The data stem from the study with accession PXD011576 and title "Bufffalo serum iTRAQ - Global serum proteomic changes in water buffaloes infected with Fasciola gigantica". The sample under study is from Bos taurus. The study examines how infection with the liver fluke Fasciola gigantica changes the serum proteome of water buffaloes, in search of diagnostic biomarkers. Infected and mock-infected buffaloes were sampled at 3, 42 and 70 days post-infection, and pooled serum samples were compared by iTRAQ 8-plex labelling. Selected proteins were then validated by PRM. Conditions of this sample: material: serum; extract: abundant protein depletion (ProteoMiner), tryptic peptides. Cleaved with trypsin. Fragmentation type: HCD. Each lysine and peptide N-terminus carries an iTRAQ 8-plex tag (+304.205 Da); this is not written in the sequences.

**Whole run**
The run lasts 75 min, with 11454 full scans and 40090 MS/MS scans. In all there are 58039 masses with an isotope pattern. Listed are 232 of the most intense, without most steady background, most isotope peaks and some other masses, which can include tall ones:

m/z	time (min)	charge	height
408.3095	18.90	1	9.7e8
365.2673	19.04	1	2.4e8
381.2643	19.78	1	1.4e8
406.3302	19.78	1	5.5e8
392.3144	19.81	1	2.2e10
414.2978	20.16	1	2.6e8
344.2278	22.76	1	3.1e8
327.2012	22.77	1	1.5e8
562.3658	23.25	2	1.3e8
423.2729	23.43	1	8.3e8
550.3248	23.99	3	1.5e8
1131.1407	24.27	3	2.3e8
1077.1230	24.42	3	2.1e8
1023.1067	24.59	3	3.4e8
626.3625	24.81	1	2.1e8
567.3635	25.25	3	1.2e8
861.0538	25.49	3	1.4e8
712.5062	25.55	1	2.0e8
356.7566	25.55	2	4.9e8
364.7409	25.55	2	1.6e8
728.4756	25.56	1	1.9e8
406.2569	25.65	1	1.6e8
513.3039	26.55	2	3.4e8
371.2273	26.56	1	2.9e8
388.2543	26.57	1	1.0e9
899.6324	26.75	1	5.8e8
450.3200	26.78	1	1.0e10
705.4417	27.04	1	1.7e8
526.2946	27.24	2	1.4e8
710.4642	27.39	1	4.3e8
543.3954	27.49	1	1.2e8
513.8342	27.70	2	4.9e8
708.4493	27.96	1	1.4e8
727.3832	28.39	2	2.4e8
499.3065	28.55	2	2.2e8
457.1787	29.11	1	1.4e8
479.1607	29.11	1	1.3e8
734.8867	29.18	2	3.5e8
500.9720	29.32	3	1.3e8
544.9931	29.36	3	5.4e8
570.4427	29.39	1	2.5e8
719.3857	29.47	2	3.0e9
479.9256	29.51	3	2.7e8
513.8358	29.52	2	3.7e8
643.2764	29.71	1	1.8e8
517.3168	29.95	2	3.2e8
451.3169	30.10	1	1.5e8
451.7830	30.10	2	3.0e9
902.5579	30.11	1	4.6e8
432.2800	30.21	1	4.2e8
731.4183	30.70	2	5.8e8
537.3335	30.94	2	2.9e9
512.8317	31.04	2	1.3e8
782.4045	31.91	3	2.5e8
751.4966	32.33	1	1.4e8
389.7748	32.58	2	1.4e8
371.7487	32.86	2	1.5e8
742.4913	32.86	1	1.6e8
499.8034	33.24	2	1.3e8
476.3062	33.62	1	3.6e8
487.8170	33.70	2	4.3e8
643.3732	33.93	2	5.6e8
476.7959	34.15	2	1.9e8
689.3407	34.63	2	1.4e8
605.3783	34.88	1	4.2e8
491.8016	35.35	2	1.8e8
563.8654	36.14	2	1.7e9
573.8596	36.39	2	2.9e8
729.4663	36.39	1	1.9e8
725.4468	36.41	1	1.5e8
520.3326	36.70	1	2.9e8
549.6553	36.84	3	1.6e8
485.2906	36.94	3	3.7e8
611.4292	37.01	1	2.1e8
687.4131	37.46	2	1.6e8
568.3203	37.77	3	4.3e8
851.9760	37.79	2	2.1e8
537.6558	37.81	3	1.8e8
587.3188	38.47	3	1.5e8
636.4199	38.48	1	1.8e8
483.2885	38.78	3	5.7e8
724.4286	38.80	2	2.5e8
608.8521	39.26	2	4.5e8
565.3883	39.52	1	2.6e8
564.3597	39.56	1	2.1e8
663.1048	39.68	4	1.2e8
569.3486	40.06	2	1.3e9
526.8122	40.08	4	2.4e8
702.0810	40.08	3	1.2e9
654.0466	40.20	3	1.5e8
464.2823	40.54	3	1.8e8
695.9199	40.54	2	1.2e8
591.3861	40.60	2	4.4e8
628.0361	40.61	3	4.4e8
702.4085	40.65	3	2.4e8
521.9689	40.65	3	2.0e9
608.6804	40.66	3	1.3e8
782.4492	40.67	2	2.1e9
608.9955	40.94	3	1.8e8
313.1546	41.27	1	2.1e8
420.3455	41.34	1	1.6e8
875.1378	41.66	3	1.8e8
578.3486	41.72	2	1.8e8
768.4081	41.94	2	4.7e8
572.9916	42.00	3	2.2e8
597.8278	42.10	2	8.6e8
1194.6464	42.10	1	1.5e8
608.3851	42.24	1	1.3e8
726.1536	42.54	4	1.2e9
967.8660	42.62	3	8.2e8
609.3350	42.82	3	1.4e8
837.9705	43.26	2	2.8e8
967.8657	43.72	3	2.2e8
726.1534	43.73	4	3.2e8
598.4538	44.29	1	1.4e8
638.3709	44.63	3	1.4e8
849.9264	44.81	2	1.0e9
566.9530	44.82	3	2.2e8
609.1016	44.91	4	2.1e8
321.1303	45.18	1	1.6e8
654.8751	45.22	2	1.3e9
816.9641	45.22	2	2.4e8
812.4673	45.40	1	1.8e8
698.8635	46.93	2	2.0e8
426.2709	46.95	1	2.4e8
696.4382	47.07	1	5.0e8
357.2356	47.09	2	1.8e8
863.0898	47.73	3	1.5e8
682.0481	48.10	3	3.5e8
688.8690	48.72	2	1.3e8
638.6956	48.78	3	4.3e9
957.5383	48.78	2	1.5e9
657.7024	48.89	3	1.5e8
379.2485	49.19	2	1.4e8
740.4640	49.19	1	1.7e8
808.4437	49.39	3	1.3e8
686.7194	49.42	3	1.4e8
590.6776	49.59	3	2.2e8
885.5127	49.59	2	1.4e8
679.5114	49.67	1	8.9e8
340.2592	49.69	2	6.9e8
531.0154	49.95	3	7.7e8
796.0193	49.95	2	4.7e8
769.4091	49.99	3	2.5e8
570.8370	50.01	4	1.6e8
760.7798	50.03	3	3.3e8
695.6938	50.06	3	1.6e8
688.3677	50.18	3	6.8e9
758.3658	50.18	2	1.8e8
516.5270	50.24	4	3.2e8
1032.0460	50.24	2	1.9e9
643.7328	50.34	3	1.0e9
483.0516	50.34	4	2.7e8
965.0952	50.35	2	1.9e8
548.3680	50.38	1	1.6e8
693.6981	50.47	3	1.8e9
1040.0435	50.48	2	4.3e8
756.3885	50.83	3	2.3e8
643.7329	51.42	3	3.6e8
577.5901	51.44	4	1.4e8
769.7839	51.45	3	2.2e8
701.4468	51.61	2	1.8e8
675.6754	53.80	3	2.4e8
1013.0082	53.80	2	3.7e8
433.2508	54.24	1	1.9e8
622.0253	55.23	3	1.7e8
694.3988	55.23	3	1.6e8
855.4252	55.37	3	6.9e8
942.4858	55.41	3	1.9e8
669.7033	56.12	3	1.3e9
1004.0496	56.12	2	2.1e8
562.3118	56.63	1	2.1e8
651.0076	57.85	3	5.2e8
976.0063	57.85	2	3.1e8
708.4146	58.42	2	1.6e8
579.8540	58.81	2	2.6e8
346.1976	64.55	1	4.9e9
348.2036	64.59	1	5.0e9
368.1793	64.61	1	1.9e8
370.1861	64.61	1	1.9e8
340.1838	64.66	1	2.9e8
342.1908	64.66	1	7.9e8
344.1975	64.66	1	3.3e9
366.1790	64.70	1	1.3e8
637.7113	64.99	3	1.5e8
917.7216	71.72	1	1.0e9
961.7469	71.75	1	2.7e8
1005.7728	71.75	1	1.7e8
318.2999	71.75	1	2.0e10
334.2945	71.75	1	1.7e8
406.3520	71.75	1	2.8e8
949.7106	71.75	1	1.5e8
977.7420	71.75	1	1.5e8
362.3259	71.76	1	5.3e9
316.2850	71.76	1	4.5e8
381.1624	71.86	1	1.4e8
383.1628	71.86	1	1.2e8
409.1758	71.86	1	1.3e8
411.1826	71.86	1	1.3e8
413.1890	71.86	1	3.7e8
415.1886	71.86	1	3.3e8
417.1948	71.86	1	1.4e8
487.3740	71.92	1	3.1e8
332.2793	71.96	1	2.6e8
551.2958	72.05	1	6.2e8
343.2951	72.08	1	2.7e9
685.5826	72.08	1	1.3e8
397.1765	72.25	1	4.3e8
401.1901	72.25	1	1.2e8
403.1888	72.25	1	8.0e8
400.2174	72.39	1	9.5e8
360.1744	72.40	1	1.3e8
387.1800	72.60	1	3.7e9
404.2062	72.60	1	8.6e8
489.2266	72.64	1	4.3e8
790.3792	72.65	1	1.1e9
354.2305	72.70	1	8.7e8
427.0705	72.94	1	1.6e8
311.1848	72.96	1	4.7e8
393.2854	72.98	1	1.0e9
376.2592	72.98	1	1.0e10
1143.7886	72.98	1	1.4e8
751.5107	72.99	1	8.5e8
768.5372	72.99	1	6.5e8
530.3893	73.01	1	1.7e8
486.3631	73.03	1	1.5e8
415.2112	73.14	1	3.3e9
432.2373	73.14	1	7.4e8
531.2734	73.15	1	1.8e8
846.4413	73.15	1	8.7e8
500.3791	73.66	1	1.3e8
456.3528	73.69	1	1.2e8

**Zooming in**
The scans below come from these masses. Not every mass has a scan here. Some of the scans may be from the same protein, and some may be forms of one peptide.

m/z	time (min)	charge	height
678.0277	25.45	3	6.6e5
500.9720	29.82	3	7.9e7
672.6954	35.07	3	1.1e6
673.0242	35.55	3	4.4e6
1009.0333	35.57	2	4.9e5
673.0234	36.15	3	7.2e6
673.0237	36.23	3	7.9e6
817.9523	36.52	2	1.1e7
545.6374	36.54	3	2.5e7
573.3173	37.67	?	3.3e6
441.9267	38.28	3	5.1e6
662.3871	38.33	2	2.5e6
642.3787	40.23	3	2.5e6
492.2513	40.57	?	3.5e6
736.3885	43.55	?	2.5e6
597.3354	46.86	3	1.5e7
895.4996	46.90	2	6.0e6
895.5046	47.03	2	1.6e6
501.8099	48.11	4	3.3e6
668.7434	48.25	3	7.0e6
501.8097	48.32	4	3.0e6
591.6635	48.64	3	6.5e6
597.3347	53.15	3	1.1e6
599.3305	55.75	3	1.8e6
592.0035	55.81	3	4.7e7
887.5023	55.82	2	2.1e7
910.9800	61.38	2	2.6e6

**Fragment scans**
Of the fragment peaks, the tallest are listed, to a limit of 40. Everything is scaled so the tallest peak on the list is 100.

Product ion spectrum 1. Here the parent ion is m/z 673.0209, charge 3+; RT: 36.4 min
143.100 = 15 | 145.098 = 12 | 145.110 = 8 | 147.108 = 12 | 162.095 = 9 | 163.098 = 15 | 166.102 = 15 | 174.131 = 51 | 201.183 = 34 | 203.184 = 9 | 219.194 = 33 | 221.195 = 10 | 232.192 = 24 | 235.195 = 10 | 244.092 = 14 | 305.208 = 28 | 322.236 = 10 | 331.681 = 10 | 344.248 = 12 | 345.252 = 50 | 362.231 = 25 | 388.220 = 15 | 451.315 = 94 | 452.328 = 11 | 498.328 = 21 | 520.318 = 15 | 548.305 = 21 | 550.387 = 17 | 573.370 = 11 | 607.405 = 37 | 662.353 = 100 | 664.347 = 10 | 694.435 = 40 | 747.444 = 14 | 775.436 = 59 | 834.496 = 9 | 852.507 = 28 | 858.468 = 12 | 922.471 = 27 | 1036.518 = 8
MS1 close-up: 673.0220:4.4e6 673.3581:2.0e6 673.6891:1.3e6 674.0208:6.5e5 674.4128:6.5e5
Top candidate: GWNLM[Oxidation]NQ[Deamidated]GTSGVK [0.60]; alternatively GWNLM[Oxidation]NQGTSGVK isolated at M+1 [0.30]; alternatively GWNLM[Oxidation]N[Deamidated]QGTSGVK [0.05]
From: Vitamin K-dependent protein S (PROS1, P07224, Bos taurus)
Annotated peaks, taking the likeliest candidate: 451.315 is y1+, 550.387 is y2+, 607.405 is y3+, 694.435 is y4+, 852.507 is y6+, 362.231 is b1+, 548.305 is b2+, 662.353 is b3+, 775.436 is b4+, 922.471 is b5+, 1036.518 is b6+, 834.496 is y6-H2O+, 858.468 is b5-CH4SO+, 520.318 is a2+, 747.444 is a4+, 244.092 is int NQ[Deamidated]

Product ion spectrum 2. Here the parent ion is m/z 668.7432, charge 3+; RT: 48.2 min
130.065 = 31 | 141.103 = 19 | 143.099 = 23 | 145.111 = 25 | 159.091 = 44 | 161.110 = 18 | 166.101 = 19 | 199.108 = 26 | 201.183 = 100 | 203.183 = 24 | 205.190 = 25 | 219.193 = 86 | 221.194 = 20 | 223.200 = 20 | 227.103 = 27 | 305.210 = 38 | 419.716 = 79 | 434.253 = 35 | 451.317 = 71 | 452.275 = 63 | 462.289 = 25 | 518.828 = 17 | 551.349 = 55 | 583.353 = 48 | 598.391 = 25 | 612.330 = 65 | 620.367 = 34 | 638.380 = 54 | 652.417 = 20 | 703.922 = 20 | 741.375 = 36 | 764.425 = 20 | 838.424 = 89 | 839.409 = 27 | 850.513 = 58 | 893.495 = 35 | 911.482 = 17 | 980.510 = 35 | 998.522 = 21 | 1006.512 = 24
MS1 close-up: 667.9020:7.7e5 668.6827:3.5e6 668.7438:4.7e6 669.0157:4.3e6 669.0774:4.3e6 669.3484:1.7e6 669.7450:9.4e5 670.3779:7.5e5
Top candidate: EGKIEIQFK [0.99]
From: Vitamin K-dependent protein S (PROS1, P07224, Bos taurus)
Annotated peaks: 451.317 is y1+, 434.253 is b1+, 462.289 is b3++, 518.828 is b4++, 583.353 is b5++, 703.922 is b7++, 305.210 is cleaved tag

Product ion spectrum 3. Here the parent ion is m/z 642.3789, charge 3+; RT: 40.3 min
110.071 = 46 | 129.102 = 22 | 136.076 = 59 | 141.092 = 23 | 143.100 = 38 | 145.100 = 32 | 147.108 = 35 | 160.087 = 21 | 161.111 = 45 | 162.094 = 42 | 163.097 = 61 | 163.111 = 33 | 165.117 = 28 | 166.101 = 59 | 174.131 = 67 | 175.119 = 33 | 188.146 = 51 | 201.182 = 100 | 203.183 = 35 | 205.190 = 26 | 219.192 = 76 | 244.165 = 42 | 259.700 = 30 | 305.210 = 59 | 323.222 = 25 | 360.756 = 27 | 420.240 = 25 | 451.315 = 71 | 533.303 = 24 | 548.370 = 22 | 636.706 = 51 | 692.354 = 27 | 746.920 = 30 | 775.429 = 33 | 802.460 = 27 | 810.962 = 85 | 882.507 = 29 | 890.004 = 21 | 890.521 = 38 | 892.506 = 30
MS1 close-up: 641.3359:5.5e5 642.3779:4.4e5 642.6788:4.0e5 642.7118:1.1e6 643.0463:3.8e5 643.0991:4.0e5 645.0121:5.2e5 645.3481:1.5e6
Top candidate: NNLELSTQ[Deamidated]LRK [0.30]; alternatively NNLELSTQLRK isolated at M+1 [0.05]
A deamidated peptide is hard to tell from a heavier isotope of the unmodified one.
From: Vitamin K-dependent protein S (PROS1, P07224, Bos taurus), if the peptide is right
Annotated peaks, taking the likeliest candidate: 451.315 is y1+, 360.756 is y3++, 533.303 is b2+, 775.429 is b4+, 636.706 is p-NH3+++, 305.210 is cleaved tag

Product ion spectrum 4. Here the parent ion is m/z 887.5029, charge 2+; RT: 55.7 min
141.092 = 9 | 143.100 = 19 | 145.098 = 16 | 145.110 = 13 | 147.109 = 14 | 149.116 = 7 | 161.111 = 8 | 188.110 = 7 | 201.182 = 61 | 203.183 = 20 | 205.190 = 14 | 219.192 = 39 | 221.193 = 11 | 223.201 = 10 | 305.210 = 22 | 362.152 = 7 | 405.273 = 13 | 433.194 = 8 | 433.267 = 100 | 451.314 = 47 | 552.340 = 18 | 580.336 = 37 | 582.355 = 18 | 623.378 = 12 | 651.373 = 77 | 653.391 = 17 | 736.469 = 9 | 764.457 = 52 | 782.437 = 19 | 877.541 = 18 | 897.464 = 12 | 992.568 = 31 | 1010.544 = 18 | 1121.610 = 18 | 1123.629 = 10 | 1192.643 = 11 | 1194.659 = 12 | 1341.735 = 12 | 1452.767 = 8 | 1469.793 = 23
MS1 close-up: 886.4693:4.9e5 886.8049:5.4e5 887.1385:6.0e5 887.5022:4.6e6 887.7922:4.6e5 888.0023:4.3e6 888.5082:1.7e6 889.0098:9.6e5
Top candidate: QFAILDEAMK [0.99]
From: Vitamin K-dependent protein S (PROS1, P07224, Bos taurus)
Annotated peaks: 451.314 is y1+, 582.355 is y2+, 653.391 is y3+, 782.437 is y4+, 897.464 is y5+, 1010.544 is y6+, 1123.629 is y7+, 1194.659 is y8+, 1341.735 is y9+, 433.267 is b1+, 580.336 is b2+, 651.373 is b3+, 764.457 is b4+, 877.541 is b5+, 992.568 is b6+, 1121.610 is b7+, 1192.643 is b8+, 405.273 is a1+, 552.340 is a2+, 623.378 is a3+, 305.210 is cleaved tag

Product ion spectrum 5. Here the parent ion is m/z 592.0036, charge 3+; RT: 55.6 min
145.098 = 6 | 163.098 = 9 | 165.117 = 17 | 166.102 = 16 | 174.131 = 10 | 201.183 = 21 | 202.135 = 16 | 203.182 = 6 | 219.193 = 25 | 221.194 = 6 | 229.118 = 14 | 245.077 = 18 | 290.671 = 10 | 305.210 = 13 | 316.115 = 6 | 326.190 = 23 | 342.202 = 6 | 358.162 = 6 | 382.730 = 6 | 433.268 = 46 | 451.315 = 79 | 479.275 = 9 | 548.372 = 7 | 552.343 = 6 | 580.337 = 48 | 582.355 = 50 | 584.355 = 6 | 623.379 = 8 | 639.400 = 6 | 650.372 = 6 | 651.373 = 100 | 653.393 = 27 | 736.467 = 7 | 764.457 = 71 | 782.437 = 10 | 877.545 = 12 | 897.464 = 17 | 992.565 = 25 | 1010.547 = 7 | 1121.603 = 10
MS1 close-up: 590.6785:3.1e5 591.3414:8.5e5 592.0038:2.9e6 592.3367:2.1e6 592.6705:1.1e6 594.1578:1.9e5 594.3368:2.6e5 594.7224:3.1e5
Same neutral mass as scan 4, in a different charge state and at about the same time. The peaks in common include scan 4's b6+, b7+, y1+, y2+, y3+, y4+, y5+ and y6+.
Top candidate: QFAILDEAMK [0.99]
From: Vitamin K-dependent protein S (PROS1, P07224, Bos taurus)
Annotated peaks: 451.315 is y1+, 582.355 is y2+, 653.393 is y3+, 782.437 is y4+, 897.464 is y5+, 1010.547 is y6+, 433.268 is b1+, 580.337 is b2+, 651.373 is b3+, 764.457 is b4+, 877.545 is b5+, 992.565 is b6+, 1121.603 is b7+, 552.343 is a2+, 623.379 is a3+, 736.467 is a4+, 229.118 is int LD, 245.077 is int DE, 316.115 is int DEA, 342.202 is int ILD, 358.162 is int LDE, 305.210 is cleaved tag

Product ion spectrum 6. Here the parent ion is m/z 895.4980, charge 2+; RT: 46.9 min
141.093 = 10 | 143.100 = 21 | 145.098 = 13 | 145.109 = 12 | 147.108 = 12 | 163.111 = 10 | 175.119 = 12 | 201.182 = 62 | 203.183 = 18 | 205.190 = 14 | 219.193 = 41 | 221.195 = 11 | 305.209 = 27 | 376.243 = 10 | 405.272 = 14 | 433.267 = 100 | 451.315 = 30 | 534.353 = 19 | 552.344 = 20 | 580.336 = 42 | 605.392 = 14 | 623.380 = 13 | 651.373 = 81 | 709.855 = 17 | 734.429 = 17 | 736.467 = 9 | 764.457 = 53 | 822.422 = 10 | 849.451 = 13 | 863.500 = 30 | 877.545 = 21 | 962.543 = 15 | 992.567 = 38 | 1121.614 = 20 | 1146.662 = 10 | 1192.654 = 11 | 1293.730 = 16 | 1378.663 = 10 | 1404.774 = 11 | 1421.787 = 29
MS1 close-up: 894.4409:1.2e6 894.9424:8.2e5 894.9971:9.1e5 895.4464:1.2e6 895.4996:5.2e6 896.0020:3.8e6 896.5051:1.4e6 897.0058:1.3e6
Relative to scan 4, the neutral mass is about 15.99 Da heavier. Recurring here: that scan's b2+, b3+, b4+, b5+, b6+, b7+, b8+ and y1+.
Top candidate: QFAILDEAM[Oxidation]K [0.99]
From: Vitamin K-dependent protein S (PROS1, P07224, Bos taurus)
Annotated peaks: 451.315 is y1+, 433.267 is b1+, 580.336 is b2+, 651.373 is b3+, 764.457 is b4+, 877.545 is b5+, 992.567 is b6+, 1121.614 is b7+, 1192.654 is b8+, 534.353 is y2-CH4SO+, 605.392 is y3-CH4SO+, 734.429 is y4-CH4SO+, 962.543 is y6-CH4SO+, 1146.662 is y8-CH4SO+, 1293.730 is y9-CH4SO+, 405.272 is a1+, 552.344 is a2+, 623.380 is a3+, 736.467 is a4+, 863.500 is p-CH4SO++, 305.209 is cleaved tag

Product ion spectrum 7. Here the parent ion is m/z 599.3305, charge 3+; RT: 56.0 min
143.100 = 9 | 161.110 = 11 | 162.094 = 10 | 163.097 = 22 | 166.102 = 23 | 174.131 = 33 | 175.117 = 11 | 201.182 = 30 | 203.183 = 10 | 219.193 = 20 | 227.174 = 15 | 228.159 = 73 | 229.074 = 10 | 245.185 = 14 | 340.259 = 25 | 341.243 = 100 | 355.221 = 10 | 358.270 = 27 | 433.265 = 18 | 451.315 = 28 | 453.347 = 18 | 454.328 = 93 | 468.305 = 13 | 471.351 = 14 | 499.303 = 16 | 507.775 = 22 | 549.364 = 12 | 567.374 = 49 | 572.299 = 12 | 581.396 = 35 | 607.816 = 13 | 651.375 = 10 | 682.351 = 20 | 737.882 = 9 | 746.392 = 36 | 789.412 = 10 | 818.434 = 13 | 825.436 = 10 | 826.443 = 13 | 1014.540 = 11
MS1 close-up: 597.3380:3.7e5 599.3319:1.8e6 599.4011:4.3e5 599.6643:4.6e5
Top candidate: QFAILDEAMK with a sodium ion in place of a proton (+21.982 Da) (unlocalised) [0.35]
From: Vitamin K-dependent protein S (PROS1, P07224, Bos taurus), if the peptide is right
Annotated peaks: 451.315 is y1+, 682.351 is y9++, 433.265 is b1+, 651.375 is b3+, 1014.540 is b6+

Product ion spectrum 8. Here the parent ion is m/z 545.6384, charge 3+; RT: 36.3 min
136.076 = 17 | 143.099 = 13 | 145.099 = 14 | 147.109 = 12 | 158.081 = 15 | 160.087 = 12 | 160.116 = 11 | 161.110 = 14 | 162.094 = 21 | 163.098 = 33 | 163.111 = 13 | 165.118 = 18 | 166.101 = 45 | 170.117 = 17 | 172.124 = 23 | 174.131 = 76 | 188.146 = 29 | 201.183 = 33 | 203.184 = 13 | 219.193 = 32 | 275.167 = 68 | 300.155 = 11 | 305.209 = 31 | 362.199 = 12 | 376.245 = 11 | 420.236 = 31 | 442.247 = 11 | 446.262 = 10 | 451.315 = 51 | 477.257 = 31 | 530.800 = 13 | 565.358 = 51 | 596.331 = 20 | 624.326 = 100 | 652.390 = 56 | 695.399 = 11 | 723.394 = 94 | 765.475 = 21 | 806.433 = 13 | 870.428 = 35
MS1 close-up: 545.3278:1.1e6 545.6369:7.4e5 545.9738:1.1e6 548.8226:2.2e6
Top candidate: N[Deamidated]GFVM[Oxidation]LSNK [0.99]
From: Vitamin K-dependent protein S (PROS1, P07224, Bos taurus)
Annotated peaks: 451.315 is y1+, 565.358 is y2+, 652.390 is y3+, 765.475 is y4+, 420.236 is b1+, 477.257 is b2+, 624.326 is b3+, 723.394 is b4+, 870.428 is b5+, 806.433 is b5-CH4SO+, 596.331 is a3+, 695.399 is a4+, 305.209 is cleaved tag

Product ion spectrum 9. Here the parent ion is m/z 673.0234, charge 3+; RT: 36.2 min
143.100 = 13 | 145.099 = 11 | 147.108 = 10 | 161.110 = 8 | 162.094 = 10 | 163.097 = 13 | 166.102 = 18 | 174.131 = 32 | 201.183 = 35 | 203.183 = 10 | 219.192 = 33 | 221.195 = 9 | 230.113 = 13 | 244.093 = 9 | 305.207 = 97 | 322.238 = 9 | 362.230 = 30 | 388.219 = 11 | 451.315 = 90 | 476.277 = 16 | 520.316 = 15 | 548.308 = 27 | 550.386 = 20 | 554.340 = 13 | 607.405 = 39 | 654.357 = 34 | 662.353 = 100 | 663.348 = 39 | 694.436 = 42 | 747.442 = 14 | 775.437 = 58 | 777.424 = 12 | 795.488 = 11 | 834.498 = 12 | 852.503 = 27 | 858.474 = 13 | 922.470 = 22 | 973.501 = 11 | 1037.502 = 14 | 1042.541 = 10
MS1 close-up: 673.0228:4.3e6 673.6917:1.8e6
Top candidate: GWNLM[Oxidation]N[Deamidated]QGTSGVK [0.95]
From: Vitamin K-dependent protein S (PROS1, P07224, Bos taurus)
Annotated peaks: 451.315 is y1+, 550.386 is y2+, 607.405 is y3+, 694.436 is y4+, 795.488 is y5+, 852.503 is y6+, 362.230 is b1+, 548.308 is b2+, 662.353 is b3+, 775.437 is b4+, 922.470 is b5+, 1037.502 is b6+, 834.498 is y6-H2O+, 858.474 is b5-CH4SO+, 973.501 is b6-CH4SO+, 520.316 is a2+, 747.442 is a4+, 244.093 is int N[Deamidated]Q

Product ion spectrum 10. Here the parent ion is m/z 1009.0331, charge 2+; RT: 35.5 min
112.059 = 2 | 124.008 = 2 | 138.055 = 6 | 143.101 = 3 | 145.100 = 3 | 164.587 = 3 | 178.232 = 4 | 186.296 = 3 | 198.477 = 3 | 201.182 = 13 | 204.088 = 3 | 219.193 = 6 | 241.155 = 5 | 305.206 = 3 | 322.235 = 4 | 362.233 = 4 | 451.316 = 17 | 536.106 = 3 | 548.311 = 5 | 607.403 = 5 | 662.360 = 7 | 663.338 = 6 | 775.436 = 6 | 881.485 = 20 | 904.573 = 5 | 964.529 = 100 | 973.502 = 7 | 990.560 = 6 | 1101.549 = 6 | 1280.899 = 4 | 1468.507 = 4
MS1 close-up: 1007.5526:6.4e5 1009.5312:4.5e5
Top candidate: GWNLM[Oxidation]N[Deamidated]QGTSGVK [0.50]; alternatively GWNLM[Oxidation]NQ[Deamidated]GTSGVK [0.25]; alternatively GWNLM[Oxidation]NQGTSGVK isolated at M+1 [0.10]; alternatively GWN[Deamidated]LM[Oxidation]NQGTSGVK [0.05]
A deamidated peptide is hard to tell from a heavier isotope of the unmodified one.
From: Vitamin K-dependent protein S (PROS1, P07224, Bos taurus)
Annotated peaks, taking the likeliest candidate: 451.316 is y1+, 607.403 is y3+, 362.233 is b1+, 548.311 is b2+, 662.360 is b3+, 775.436 is b4+, 973.502 is b6-CH4SO+

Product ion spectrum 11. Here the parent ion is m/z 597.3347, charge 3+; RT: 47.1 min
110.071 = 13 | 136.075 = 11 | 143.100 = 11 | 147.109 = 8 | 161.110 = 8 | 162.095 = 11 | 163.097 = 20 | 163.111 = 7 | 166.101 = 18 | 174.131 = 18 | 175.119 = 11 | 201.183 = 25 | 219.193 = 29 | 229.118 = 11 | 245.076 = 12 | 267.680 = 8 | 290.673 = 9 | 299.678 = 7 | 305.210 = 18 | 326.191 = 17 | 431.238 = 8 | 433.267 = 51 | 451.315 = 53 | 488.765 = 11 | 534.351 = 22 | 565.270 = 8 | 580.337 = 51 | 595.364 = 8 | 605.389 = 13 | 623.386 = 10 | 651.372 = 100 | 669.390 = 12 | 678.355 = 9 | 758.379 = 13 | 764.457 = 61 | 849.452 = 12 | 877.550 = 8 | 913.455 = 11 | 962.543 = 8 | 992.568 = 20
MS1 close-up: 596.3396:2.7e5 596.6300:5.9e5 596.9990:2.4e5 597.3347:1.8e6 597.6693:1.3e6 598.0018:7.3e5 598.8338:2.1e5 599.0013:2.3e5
Same neutral mass as scan 6, at another charge and at about the same time. Shared peaks include that scan's b1+, b2+, b3+, b4+, b5+, b6+ and y1+.
Top candidate: QFAILDEAM[Oxidation]K [0.99]
From: Vitamin K-dependent protein S (PROS1, P07224, Bos taurus)
Annotated peaks: 451.315 is y1+, 299.678 is y2++, 669.390 is y3+, 913.455 is y5+, 433.267 is b1+, 580.337 is b2+, 651.372 is b3+, 764.457 is b4+, 877.550 is b5+, 992.568 is b6+, 534.351 is y2-CH4SO+, 267.680 is y2-CH4SO++, 605.389 is y3-CH4SO+, 849.452 is y5-CH4SO+, 962.543 is y6-CH4SO+, 623.386 is a3+, 229.118 is int LD, 245.076 is int DE, 305.210 is cleaved tag

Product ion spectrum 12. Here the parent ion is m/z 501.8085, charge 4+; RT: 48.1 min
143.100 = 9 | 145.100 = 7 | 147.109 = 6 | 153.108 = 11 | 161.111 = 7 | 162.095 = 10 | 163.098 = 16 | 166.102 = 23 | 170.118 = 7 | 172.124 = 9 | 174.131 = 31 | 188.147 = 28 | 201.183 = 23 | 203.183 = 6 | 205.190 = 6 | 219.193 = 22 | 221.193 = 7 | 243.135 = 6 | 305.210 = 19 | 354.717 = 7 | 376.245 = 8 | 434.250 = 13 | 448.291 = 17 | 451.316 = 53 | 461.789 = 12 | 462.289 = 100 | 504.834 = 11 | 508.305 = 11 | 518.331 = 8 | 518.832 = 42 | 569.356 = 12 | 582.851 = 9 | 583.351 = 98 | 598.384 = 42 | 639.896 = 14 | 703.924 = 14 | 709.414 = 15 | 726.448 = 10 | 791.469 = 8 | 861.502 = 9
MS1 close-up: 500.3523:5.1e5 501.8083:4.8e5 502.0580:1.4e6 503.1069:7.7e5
Same neutral mass as scan 2, at another charge and at about the same time. Recurring here: scan 2's b1+, b3++, b4++, b5++, b7++ and y1+.
Top candidate: EGKIEIQFK [0.99]
From: Vitamin K-dependent protein S (PROS1, P07224, Bos taurus)
Annotated peaks: 451.316 is y1+, 598.384 is y2+, 726.448 is y3+, 434.250 is b1+, 462.289 is b3++, 518.832 is b4++, 583.351 is b5++, 639.896 is b6++, 703.924 is b7++, 709.414 is y3-NH3+, 243.135 is int IE, 305.210 is cleaved tag

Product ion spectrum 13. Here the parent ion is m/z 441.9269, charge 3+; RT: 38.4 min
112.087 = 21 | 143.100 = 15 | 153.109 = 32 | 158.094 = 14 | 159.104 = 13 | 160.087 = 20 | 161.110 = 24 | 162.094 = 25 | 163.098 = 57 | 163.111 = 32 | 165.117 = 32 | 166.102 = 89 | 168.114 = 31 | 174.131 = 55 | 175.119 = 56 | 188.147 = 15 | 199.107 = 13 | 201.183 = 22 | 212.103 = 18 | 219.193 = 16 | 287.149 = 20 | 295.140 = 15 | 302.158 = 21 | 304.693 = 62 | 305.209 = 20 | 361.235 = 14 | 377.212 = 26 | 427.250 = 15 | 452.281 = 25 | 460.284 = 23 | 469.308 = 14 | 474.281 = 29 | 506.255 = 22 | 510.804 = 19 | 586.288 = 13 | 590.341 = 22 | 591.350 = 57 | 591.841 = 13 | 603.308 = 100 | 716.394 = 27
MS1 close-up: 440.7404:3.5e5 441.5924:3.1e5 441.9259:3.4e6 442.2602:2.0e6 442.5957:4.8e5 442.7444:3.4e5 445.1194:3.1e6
Top candidate: FRLPETTR [0.99]
From: Vitamin K-dependent protein S (PROS1, P07224, Bos taurus)
Annotated peaks: 175.119 is y1+, 377.212 is y3+, 506.255 is y4+, 603.308 is y5+, 302.158 is y5++, 716.394 is y6+, 452.281 is b1+, 304.693 is b2++, 361.235 is b3++, 474.281 is b5++, 158.094 is y1-NH3+, 591.350 is b2-NH3+, 112.087 is imm(R-NH3), 305.209 is cleaved tag

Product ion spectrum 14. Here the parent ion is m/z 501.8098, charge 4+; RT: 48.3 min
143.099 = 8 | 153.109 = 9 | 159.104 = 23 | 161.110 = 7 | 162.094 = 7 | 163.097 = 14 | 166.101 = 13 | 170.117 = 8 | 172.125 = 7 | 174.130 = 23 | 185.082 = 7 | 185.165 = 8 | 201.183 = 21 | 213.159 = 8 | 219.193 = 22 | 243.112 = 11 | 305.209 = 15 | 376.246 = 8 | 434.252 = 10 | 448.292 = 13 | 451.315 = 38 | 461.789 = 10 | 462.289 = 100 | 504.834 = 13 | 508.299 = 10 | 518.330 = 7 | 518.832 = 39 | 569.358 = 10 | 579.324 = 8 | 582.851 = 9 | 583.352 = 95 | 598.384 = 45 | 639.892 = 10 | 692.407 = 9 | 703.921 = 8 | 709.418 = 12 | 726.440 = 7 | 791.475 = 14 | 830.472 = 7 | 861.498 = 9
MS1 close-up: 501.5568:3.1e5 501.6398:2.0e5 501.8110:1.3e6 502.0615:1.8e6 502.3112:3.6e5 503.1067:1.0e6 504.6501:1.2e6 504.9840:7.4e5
Same neutral mass as scan 2, in a different charge state and at about the same time. Recurring here: scan 2's b1+, b3++, b4++, b5++, b7++ and y1+.
Top candidate: EGKIEIQFK [0.99]
From: Vitamin K-dependent protein S (PROS1, P07224, Bos taurus)
Annotated peaks: 451.315 is y1+, 598.384 is y2+, 726.440 is y3+, 434.252 is b1+, 462.289 is b3++, 518.832 is b4++, 583.352 is b5++, 639.892 is b6++, 703.921 is b7++, 709.418 is y3-NH3+, 305.209 is cleaved tag

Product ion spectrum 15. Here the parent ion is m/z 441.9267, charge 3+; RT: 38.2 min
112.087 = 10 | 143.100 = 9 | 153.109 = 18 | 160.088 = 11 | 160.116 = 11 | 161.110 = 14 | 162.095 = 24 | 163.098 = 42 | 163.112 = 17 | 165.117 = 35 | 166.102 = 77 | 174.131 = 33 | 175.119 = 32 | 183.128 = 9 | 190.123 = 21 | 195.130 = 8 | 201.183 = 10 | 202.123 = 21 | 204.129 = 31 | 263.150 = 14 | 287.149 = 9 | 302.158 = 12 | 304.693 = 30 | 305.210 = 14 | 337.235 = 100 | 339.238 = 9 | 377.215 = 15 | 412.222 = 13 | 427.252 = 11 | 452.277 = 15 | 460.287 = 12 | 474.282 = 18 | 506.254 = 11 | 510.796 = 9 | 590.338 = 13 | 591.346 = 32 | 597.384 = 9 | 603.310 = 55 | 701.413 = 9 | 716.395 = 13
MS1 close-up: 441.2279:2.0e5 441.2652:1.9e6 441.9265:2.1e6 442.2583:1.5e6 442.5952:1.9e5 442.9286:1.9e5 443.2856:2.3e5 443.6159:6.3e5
The same precursor as scan 13 and at about the same time. Recurring here: scan 13's b2++, b5++, y1+, y3+, y4+, y5+, y5++ and y6+.
Top candidate: FRLPETTR [0.99]
From: Vitamin K-dependent protein S (PROS1, P07224, Bos taurus)
Annotated peaks: 175.119 is y1+, 377.215 is y3+, 506.254 is y4+, 603.310 is y5+, 302.158 is y5++, 716.395 is y6+, 452.277 is b1+, 304.693 is b2++, 474.282 is b5++, 112.087 is imm(R-NH3), 305.210 is cleaved tag

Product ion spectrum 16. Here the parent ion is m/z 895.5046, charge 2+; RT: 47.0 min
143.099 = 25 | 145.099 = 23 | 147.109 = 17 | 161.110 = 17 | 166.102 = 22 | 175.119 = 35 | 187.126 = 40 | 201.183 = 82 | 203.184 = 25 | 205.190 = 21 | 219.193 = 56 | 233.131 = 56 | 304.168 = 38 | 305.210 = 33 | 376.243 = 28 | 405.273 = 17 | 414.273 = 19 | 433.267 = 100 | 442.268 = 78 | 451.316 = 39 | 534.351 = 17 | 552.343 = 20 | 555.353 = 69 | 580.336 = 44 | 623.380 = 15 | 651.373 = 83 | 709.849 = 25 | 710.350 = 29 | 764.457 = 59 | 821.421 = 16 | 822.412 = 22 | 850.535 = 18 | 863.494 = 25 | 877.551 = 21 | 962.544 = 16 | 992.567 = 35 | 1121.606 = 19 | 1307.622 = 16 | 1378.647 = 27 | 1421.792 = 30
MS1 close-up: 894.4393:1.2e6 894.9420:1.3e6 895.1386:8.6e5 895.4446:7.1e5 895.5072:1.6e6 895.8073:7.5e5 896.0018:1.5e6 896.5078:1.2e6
Same neutral mass as scan 11, in a different charge state and at about the same time. The peaks in common include that scan's b1+, b2+, b3+, b4+, b6+ and y1+.
Top candidate: QFAILDEAM[Oxidation]K [0.99]
From: Vitamin K-dependent protein S (PROS1, P07224, Bos taurus)
Annotated peaks: 451.316 is y1+, 433.267 is b1+, 580.336 is b2+, 651.373 is b3+, 764.457 is b4+, 992.567 is b6+, 1121.606 is b7+, 534.351 is y2-CH4SO+, 962.544 is y6-CH4SO+, 405.273 is a1+, 552.343 is a2+, 623.380 is a3+, 863.494 is p-CH4SO++, 305.210 is cleaved tag

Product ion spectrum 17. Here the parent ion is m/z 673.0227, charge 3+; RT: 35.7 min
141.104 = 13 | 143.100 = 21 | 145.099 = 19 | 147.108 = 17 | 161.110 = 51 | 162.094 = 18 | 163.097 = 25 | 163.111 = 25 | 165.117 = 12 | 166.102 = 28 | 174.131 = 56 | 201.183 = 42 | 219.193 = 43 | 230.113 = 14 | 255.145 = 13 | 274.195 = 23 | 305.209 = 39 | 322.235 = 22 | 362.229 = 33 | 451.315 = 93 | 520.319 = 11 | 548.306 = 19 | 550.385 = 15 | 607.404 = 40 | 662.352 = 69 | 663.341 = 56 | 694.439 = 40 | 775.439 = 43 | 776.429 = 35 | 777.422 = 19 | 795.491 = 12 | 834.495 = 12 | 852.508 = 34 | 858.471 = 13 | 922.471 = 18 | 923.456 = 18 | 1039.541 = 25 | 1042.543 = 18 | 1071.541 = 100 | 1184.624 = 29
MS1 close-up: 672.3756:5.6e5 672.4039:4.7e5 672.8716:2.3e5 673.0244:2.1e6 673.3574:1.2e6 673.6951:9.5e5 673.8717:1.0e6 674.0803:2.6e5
The same precursor as scan 9 and at about the same time. Shared peaks include that scan's b4+, b5+, y1+, y2+, y3+, y4+, y5+ and y6+.
Top candidate: GWNLM[Oxidation]N[Deamidated]QGTSGVK [0.55]; alternatively GWNLM[Oxidation]NQ[Deamidated]GTSGVK [0.35]; alternatively GWN[Deamidated]LM[Oxidation]NQGTSGVK [0.05]
Same sequence; the site is what is uncertain.
From: Vitamin K-dependent protein S (PROS1, P07224, Bos taurus)
Annotated peaks, taking the likeliest candidate: 451.315 is y1+, 550.385 is y2+, 607.404 is y3+, 694.439 is y4+, 795.491 is y5+, 852.508 is y6+, 362.229 is b1+, 548.306 is b2+, 662.352 is b3+, 775.439 is b4+, 922.471 is b5+, 834.495 is y6-H2O+, 858.471 is b5-CH4SO+, 520.319 is a2+, 305.209 is cleaved tag

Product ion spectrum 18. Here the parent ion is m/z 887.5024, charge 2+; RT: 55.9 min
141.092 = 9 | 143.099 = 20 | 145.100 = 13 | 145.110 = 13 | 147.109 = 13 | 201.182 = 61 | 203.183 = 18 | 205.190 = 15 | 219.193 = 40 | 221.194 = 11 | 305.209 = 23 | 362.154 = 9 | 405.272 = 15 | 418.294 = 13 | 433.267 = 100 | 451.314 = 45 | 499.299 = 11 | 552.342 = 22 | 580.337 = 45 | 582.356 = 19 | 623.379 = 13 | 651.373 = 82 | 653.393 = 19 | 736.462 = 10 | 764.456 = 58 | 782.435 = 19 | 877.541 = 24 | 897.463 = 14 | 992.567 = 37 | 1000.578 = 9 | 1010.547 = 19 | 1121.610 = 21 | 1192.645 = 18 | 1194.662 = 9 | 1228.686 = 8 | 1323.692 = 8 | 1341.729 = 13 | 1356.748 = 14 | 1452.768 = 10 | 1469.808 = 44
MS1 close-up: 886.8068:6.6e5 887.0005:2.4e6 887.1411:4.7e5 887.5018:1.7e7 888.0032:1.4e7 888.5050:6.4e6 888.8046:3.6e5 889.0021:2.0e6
The same precursor as scan 4 and at about the same time. Shared peaks include that scan's y1+, y2+, y3+, y4+, y5+, y6+, y8+ and y9+.
Top candidate: QFAILDEAMK [0.99]
From: Vitamin K-dependent protein S (PROS1, P07224, Bos taurus)
Annotated peaks: 451.314 is y1+, 582.356 is y2+, 653.393 is y3+, 782.435 is y4+, 897.463 is y5+, 1010.547 is y6+, 1194.662 is y8+, 1341.729 is y9+, 433.267 is b1+, 580.337 is b2+, 651.373 is b3+, 764.456 is b4+, 877.541 is b5+, 992.567 is b6+, 1121.610 is b7+, 1192.645 is b8+, 1323.692 is b9+, 405.272 is a1+, 552.342 is a2+, 623.379 is a3+, 736.462 is a4+, 305.209 is cleaved tag
Another precursor seems to contribute: IQEVTTSLVPGAVR/2 at m/z 887.52, with 499.299 is y5+, 1000.578 is y10+, 1228.686 is y12+, 1356.748 is y13+

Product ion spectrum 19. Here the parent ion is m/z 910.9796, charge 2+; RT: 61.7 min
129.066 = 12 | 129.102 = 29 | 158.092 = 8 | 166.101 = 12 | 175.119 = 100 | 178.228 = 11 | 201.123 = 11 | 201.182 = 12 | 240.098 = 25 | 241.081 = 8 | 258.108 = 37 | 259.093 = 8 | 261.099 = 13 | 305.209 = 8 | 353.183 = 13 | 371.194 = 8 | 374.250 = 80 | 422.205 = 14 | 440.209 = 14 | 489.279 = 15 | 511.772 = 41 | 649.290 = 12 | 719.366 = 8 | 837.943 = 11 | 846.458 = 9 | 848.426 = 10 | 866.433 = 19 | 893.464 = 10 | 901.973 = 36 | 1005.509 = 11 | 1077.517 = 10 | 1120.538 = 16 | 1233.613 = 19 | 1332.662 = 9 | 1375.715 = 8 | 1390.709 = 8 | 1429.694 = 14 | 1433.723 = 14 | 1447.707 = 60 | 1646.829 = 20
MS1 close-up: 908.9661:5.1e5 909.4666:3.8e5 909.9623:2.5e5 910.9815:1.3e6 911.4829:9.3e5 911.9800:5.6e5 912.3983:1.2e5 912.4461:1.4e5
Top candidate: none found

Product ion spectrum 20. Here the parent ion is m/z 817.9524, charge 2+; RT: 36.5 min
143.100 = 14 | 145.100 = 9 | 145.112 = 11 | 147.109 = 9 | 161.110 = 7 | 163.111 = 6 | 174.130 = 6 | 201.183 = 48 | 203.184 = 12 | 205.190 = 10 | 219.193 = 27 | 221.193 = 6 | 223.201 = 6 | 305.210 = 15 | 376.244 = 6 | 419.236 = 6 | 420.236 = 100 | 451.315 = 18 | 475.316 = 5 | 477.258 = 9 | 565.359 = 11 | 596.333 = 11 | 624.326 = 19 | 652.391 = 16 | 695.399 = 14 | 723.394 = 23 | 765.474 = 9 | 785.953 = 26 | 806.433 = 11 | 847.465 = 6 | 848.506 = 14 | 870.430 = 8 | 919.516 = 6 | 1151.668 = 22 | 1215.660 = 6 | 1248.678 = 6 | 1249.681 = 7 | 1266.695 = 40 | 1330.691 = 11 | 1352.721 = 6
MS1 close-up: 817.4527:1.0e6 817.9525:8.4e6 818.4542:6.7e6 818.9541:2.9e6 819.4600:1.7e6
Same neutral mass as scan 8, in a different charge state and at about the same time. Shared peaks include scan 8's b2+, b3+, b4+, b5+, y1+, y2+, y3+ and y4+.
Top candidate: N[Deamidated]GFVM[Oxidation]LSNK [0.99]
From: Vitamin K-dependent protein S (PROS1, P07224, Bos taurus)
Annotated peaks: 451.315 is y1+, 565.359 is y2+, 652.391 is y3+, 765.474 is y4+, 1215.660 is y8+, 420.236 is b1+, 477.258 is b2+, 624.326 is b3+, 723.394 is b4+, 870.430 is b5+, 848.506 is y5-CH4SO+, 1151.668 is y8-CH4SO+, 806.433 is b5-CH4SO+, 919.516 is b6-CH4SO+, 596.333 is a3+, 695.399 is a4+, 785.953 is p-CH4SO++, 305.210 is cleaved tag

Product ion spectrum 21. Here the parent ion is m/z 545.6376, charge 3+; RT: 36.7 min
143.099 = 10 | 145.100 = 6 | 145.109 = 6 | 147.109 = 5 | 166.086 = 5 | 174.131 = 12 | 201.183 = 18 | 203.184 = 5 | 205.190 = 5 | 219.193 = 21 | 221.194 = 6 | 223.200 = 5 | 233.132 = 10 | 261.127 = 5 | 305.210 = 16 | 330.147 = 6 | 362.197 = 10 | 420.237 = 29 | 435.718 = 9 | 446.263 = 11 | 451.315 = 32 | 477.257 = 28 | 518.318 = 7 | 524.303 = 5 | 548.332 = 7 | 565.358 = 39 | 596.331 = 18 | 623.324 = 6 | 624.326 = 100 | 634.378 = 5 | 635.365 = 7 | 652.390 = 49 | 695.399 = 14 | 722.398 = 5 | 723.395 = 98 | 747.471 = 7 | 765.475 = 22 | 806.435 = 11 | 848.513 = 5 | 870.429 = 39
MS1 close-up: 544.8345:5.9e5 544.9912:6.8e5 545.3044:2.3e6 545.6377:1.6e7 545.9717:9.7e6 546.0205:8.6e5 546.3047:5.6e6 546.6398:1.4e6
The same neutral mass as scan 20, at another charge and at about the same time. The peaks in common include that scan's b2+, b3+, b4+, b5+, y1+, y2+, y3+ and y4+.
Top candidate: N[Deamidated]GFVM[Oxidation]LSNK [0.99]
From: Vitamin K-dependent protein S (PROS1, P07224, Bos taurus)
Annotated peaks: 451.315 is y1+, 565.358 is y2+, 652.390 is y3+, 765.475 is y4+, 420.237 is b1+, 477.257 is b2+, 624.326 is b3+, 723.395 is b4+, 870.429 is b5+, 548.332 is y2-NH3+, 634.378 is y3-H2O+, 635.365 is y3-NH3+, 848.513 is y5-CH4SO+, 806.435 is b5-CH4SO+, 596.331 is a3+, 695.399 is a4+, 524.303 is p-CH4SO+++, 233.132 is int M[Oxidation]L-CO, 261.127 is int M[Oxidation]L, 305.210 is cleaved tag

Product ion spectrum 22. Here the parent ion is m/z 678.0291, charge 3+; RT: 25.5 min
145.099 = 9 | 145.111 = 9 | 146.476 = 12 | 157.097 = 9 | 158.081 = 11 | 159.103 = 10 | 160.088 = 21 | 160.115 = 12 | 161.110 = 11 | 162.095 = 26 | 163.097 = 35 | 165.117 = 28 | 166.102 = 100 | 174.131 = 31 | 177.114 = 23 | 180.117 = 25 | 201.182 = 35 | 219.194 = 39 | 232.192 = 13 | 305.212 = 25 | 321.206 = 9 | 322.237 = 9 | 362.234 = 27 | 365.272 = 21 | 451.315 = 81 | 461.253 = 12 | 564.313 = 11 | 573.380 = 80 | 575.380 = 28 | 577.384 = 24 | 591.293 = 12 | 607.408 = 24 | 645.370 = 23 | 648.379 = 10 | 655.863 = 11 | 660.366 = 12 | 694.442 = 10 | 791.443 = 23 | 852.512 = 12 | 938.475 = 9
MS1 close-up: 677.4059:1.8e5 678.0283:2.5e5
Relative to scan 9, the neutral mass is about 15.02 Da heavier. Shared peaks include that scan's b1+, y1+, y3+, y4+ and y6+.
Top candidate: GW[Oxidation]NLM[Oxidation]NQGTSGVK [0.90]
From: Vitamin K-dependent protein S (PROS1, P07224, Bos taurus)
Annotated peaks: 451.315 is y1+, 607.408 is y3+, 694.442 is y4+, 852.512 is y6+, 362.234 is b1+, 564.313 is b2+, 791.443 is b4+, 938.475 is b5+, 305.212 is cleaved tag

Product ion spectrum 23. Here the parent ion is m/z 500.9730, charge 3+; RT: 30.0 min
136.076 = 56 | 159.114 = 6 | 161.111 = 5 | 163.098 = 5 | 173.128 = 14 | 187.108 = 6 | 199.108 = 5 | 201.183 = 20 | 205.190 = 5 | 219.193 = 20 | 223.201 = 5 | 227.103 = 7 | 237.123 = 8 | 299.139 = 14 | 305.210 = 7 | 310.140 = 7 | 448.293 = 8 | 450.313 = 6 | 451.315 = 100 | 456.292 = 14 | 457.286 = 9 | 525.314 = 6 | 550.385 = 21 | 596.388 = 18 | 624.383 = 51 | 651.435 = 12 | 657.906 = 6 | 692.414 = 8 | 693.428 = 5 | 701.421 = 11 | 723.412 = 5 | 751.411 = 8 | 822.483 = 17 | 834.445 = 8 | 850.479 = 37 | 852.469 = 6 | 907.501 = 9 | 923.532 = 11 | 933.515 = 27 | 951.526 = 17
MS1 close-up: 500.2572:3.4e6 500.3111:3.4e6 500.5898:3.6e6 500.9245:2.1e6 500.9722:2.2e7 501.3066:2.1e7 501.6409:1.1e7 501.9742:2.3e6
Top candidate: unassigned

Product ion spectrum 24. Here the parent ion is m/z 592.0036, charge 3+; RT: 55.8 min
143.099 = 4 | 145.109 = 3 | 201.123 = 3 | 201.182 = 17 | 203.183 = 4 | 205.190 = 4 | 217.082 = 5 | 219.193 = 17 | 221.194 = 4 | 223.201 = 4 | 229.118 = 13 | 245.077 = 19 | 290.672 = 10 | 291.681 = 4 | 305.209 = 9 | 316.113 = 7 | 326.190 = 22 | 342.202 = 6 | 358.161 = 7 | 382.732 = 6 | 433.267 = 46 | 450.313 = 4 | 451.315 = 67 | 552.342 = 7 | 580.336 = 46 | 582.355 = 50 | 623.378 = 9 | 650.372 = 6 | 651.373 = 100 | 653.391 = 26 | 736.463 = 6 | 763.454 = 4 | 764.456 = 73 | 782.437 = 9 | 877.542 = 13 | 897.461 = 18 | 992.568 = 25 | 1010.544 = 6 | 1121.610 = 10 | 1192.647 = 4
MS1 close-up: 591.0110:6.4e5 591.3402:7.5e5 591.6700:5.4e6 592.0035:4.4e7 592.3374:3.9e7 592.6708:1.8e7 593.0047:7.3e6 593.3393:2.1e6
Same precursor as scan 5 and at about the same time. The peaks in common include that scan's b6+, b7+, y1+, y2+, y3+, y4+, y5+ and y6+.
Top candidate: QFAILDEAMK [0.99]
From: Vitamin K-dependent protein S (PROS1, P07224, Bos taurus)
Annotated peaks: 451.315 is y1+, 582.355 is y2+, 291.681 is y2++, 653.391 is y3+, 782.437 is y4+, 897.461 is y5+, 1010.544 is y6+, 433.267 is b1+, 580.336 is b2+, 651.373 is b3+, 764.456 is b4+, 877.542 is b5+, 992.568 is b6+, 1121.610 is b7+, 1192.647 is b8+, 552.342 is a2+, 623.378 is a3+, 736.463 is a4+, 201.123 is int LD-CO, 217.082 is int DE-CO, 229.118 is int LD, 245.077 is int DE, 316.113 is int DEA, 342.202 is int ILD, 358.161 is int LDE, 305.209 is cleaved tag

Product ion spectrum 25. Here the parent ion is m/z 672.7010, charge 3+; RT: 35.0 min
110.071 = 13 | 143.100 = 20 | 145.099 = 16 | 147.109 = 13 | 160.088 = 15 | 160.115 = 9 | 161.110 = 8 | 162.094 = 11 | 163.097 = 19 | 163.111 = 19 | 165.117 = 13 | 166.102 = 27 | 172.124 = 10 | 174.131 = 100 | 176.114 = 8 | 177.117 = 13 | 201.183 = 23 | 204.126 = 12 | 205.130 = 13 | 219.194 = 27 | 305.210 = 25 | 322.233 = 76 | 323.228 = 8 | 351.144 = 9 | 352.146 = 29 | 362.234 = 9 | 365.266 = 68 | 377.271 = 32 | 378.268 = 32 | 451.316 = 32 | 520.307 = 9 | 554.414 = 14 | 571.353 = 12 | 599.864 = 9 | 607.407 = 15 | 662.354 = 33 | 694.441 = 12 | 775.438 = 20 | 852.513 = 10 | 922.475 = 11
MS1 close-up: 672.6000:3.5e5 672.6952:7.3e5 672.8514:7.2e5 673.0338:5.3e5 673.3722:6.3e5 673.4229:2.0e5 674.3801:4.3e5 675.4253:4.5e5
Compared with scan 22, the neutral mass is about 15.98 Da lighter. The peaks in common include that scan's b1+, y1+, y3+, y4+ and y6+. Shifted by that mass: that scan's b5+ to 922.475.
Top candidate: GWNLM[Oxidation]NQGTSGVK [0.90]
From: Vitamin K-dependent protein S (PROS1, P07224, Bos taurus)
Annotated peaks: 451.316 is y1+, 607.407 is y3+, 694.441 is y4+, 852.513 is y6+, 362.234 is b1+, 662.354 is b3+, 775.438 is b4+, 922.475 is b5+, 305.210 is cleaved tag

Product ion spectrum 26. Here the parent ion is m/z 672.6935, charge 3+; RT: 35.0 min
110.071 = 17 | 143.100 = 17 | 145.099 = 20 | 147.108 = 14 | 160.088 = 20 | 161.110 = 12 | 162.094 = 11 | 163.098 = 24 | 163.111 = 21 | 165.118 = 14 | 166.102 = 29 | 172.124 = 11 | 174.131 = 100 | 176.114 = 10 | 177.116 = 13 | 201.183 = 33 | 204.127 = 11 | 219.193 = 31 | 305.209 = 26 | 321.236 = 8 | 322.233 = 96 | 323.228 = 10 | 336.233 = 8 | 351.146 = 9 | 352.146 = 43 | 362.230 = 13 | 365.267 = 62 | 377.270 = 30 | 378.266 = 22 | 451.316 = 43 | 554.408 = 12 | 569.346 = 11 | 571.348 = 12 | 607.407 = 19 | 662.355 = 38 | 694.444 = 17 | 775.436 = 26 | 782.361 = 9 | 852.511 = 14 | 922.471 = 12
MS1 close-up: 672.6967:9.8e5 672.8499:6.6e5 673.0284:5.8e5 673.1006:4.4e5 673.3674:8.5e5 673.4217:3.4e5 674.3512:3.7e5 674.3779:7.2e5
The same precursor as scan 25 and at about the same time. The peaks in common include that scan's b1+, b3+, b4+, b5+, y1+, y3+, y4+ and y6+.
Top candidate: GWNLM[Oxidation]NQGTSGVK [0.99]
From: Vitamin K-dependent protein S (PROS1, P07224, Bos taurus)
Annotated peaks: 451.316 is y1+, 607.407 is y3+, 694.444 is y4+, 852.511 is y6+, 362.230 is b1+, 662.355 is b3+, 775.436 is b4+, 922.471 is b5+, 305.209 is cleaved tag

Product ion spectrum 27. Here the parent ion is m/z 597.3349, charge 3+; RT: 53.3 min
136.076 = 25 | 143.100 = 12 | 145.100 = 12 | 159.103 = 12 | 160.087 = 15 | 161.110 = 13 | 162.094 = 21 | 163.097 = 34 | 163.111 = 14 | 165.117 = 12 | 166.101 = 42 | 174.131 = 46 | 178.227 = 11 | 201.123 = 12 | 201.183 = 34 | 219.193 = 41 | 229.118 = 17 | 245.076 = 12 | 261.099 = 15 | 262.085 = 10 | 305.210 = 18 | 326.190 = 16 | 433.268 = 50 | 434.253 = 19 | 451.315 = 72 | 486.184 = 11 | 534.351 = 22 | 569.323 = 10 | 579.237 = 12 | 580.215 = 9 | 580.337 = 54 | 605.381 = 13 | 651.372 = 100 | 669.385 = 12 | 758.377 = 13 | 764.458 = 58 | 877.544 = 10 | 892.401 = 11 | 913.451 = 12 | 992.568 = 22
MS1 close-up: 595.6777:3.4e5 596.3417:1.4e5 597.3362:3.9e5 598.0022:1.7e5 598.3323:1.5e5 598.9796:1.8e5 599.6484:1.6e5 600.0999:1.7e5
The same precursor as scan 11, but 6 min later. Recurring here: scan 11's b2+, b3+, b4+, b5+, b6+, y1+, y3+ and y5+.
Top candidate: QFAILDEAM[Oxidation]K [0.99]
From: Vitamin K-dependent protein S (PROS1, P07224, Bos taurus)
Annotated peaks: 451.315 is y1+, 669.385 is y3+, 913.451 is y5+, 433.268 is b1+, 580.337 is b2+, 651.372 is b3+, 764.458 is b4+, 877.544 is b5+, 992.568 is b6+, 534.351 is y2-CH4SO+, 201.123 is int LD-CO, 229.118 is int LD, 245.076 is int DE, 305.210 is cleaved tag

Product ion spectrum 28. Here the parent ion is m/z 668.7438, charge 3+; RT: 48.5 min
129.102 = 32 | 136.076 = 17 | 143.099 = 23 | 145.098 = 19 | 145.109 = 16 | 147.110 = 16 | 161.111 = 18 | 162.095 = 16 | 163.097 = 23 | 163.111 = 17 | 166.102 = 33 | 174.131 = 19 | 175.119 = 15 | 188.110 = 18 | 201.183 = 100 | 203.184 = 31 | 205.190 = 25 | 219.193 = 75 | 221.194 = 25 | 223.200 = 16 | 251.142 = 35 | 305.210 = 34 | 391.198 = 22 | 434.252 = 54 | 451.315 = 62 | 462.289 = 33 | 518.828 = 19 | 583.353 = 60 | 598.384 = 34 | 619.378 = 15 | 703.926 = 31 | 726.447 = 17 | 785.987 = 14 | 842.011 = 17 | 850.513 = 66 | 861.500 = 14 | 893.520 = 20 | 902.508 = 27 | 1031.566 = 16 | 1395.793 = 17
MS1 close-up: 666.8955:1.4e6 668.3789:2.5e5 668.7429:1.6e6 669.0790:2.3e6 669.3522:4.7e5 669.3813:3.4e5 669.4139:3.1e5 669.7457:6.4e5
Same neutral mass as scan 14, in a different charge state and at about the same time. Recurring here: that scan's b1+, b3++, b4++, b5++, b7++, y1+, y2+ and y3+.
Top candidate: EGKIEIQFK [0.99]
From: Vitamin K-dependent protein S (PROS1, P07224, Bos taurus)
Annotated peaks: 451.315 is y1+, 598.384 is y2+, 726.447 is y3+, 785.987 is y8++, 434.252 is b1+, 462.289 is b3++, 518.828 is b4++, 583.353 is b5++, 703.926 is b7++, 305.210 is cleaved tag

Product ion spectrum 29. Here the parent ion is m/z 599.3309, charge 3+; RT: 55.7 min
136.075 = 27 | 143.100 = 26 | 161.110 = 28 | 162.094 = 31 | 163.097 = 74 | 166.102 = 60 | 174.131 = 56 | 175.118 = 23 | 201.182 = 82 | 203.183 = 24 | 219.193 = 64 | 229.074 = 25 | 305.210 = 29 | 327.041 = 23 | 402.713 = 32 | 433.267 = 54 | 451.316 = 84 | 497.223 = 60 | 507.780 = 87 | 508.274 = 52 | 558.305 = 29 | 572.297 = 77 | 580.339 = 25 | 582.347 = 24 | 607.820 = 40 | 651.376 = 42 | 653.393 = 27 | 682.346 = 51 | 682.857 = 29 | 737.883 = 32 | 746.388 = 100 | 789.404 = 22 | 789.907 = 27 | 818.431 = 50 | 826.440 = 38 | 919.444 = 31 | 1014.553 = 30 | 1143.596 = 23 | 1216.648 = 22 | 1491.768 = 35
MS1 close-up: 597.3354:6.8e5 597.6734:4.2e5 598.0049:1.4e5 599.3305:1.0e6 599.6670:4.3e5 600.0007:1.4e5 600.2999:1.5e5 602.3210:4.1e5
Compared with scan 4, this peptide measures about 21.98 Da heavier. The peaks in common include that scan's b1+, b2+, b3+, y1+ and y3+. Moved by the same mass: that scan's b6+ to 1014.553, b7+ to 1143.596, y5+ to 919.444, y8+ to 1216.648.
Top candidate: QFAILDEAMK + a sodium ion in place of a proton (+21.982 Da) (site open) [0.90]
From: Vitamin K-dependent protein S (PROS1, P07224, Bos taurus)
Annotated peaks: 451.316 is y1+, 653.393 is y3+, 919.444 is y5+, 1216.648 is y8+, 433.267 is b1+, 580.339 is b2+, 651.376 is b3+, 1014.553 is b6+, 1143.596 is b7+, 305.210 is cleaved tag

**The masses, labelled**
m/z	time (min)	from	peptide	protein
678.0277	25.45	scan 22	GW[Oxidation]NLM[Oxidation]NQGTSGVK	PROS1
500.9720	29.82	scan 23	unlabelled	-
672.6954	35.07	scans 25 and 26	GWNLM[Oxidation]NQGTSGVK	PROS1
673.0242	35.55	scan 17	GWNLM[Oxidation]N[Deamidated]QGTSGVK (site uncertain)	PROS1
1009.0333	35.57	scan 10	GWNLM[Oxidation]N[Deamidated]QGTSGVK (uncertain)	PROS1
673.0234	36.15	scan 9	GWNLM[Oxidation]N[Deamidated]QGTSGVK	PROS1
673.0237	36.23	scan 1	GWNLM[Oxidation]NQ[Deamidated]GTSGVK (modification uncertain)	PROS1
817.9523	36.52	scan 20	N[Deamidated]GFVM[Oxidation]LSNK	PROS1
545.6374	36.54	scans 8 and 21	N[Deamidated]GFVM[Oxidation]LSNK	PROS1
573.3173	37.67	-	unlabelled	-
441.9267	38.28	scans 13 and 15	FRLPETTR	PROS1
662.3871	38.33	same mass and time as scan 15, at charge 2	FRLPETTR	PROS1
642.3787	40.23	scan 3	NNLELSTQ[Deamidated]LRK (only a guess)	PROS1, if the peptide is right
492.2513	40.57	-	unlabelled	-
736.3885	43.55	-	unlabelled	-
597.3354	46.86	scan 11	QFAILDEAM[Oxidation]K	PROS1
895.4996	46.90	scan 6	QFAILDEAM[Oxidation]K	PROS1
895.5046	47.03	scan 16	QFAILDEAM[Oxidation]K	PROS1
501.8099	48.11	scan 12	EGKIEIQFK	PROS1
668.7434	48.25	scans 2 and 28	EGKIEIQFK	PROS1
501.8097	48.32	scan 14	EGKIEIQFK	PROS1
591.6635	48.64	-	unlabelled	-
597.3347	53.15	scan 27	QFAILDEAM[Oxidation]K	PROS1
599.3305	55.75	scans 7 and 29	QFAILDEAMK, carrying a sodium ion in place of a proton (+21.982 Da) at an undetermined site	PROS1
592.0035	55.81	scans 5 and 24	QFAILDEAMK	PROS1
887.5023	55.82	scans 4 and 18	QFAILDEAMK	PROS1
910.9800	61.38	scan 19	unlabelled	-

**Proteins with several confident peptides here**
- Scans 1, 2, 4, 5, 6, 8, 9, 10, 11, 12, 13, 14, 15, 16, 17, 18, 20, 21, 22, 24, 25, 26, 27, 28 and 29: 5 peptides of Vitamin K-dependent protein S (PROS1, P07224, Bos taurus). These scans cover residues 188-196, 315-322, 356-364, 452-464 and 602-611 of its 675 residues. Scans 3 and 7 may belong here too.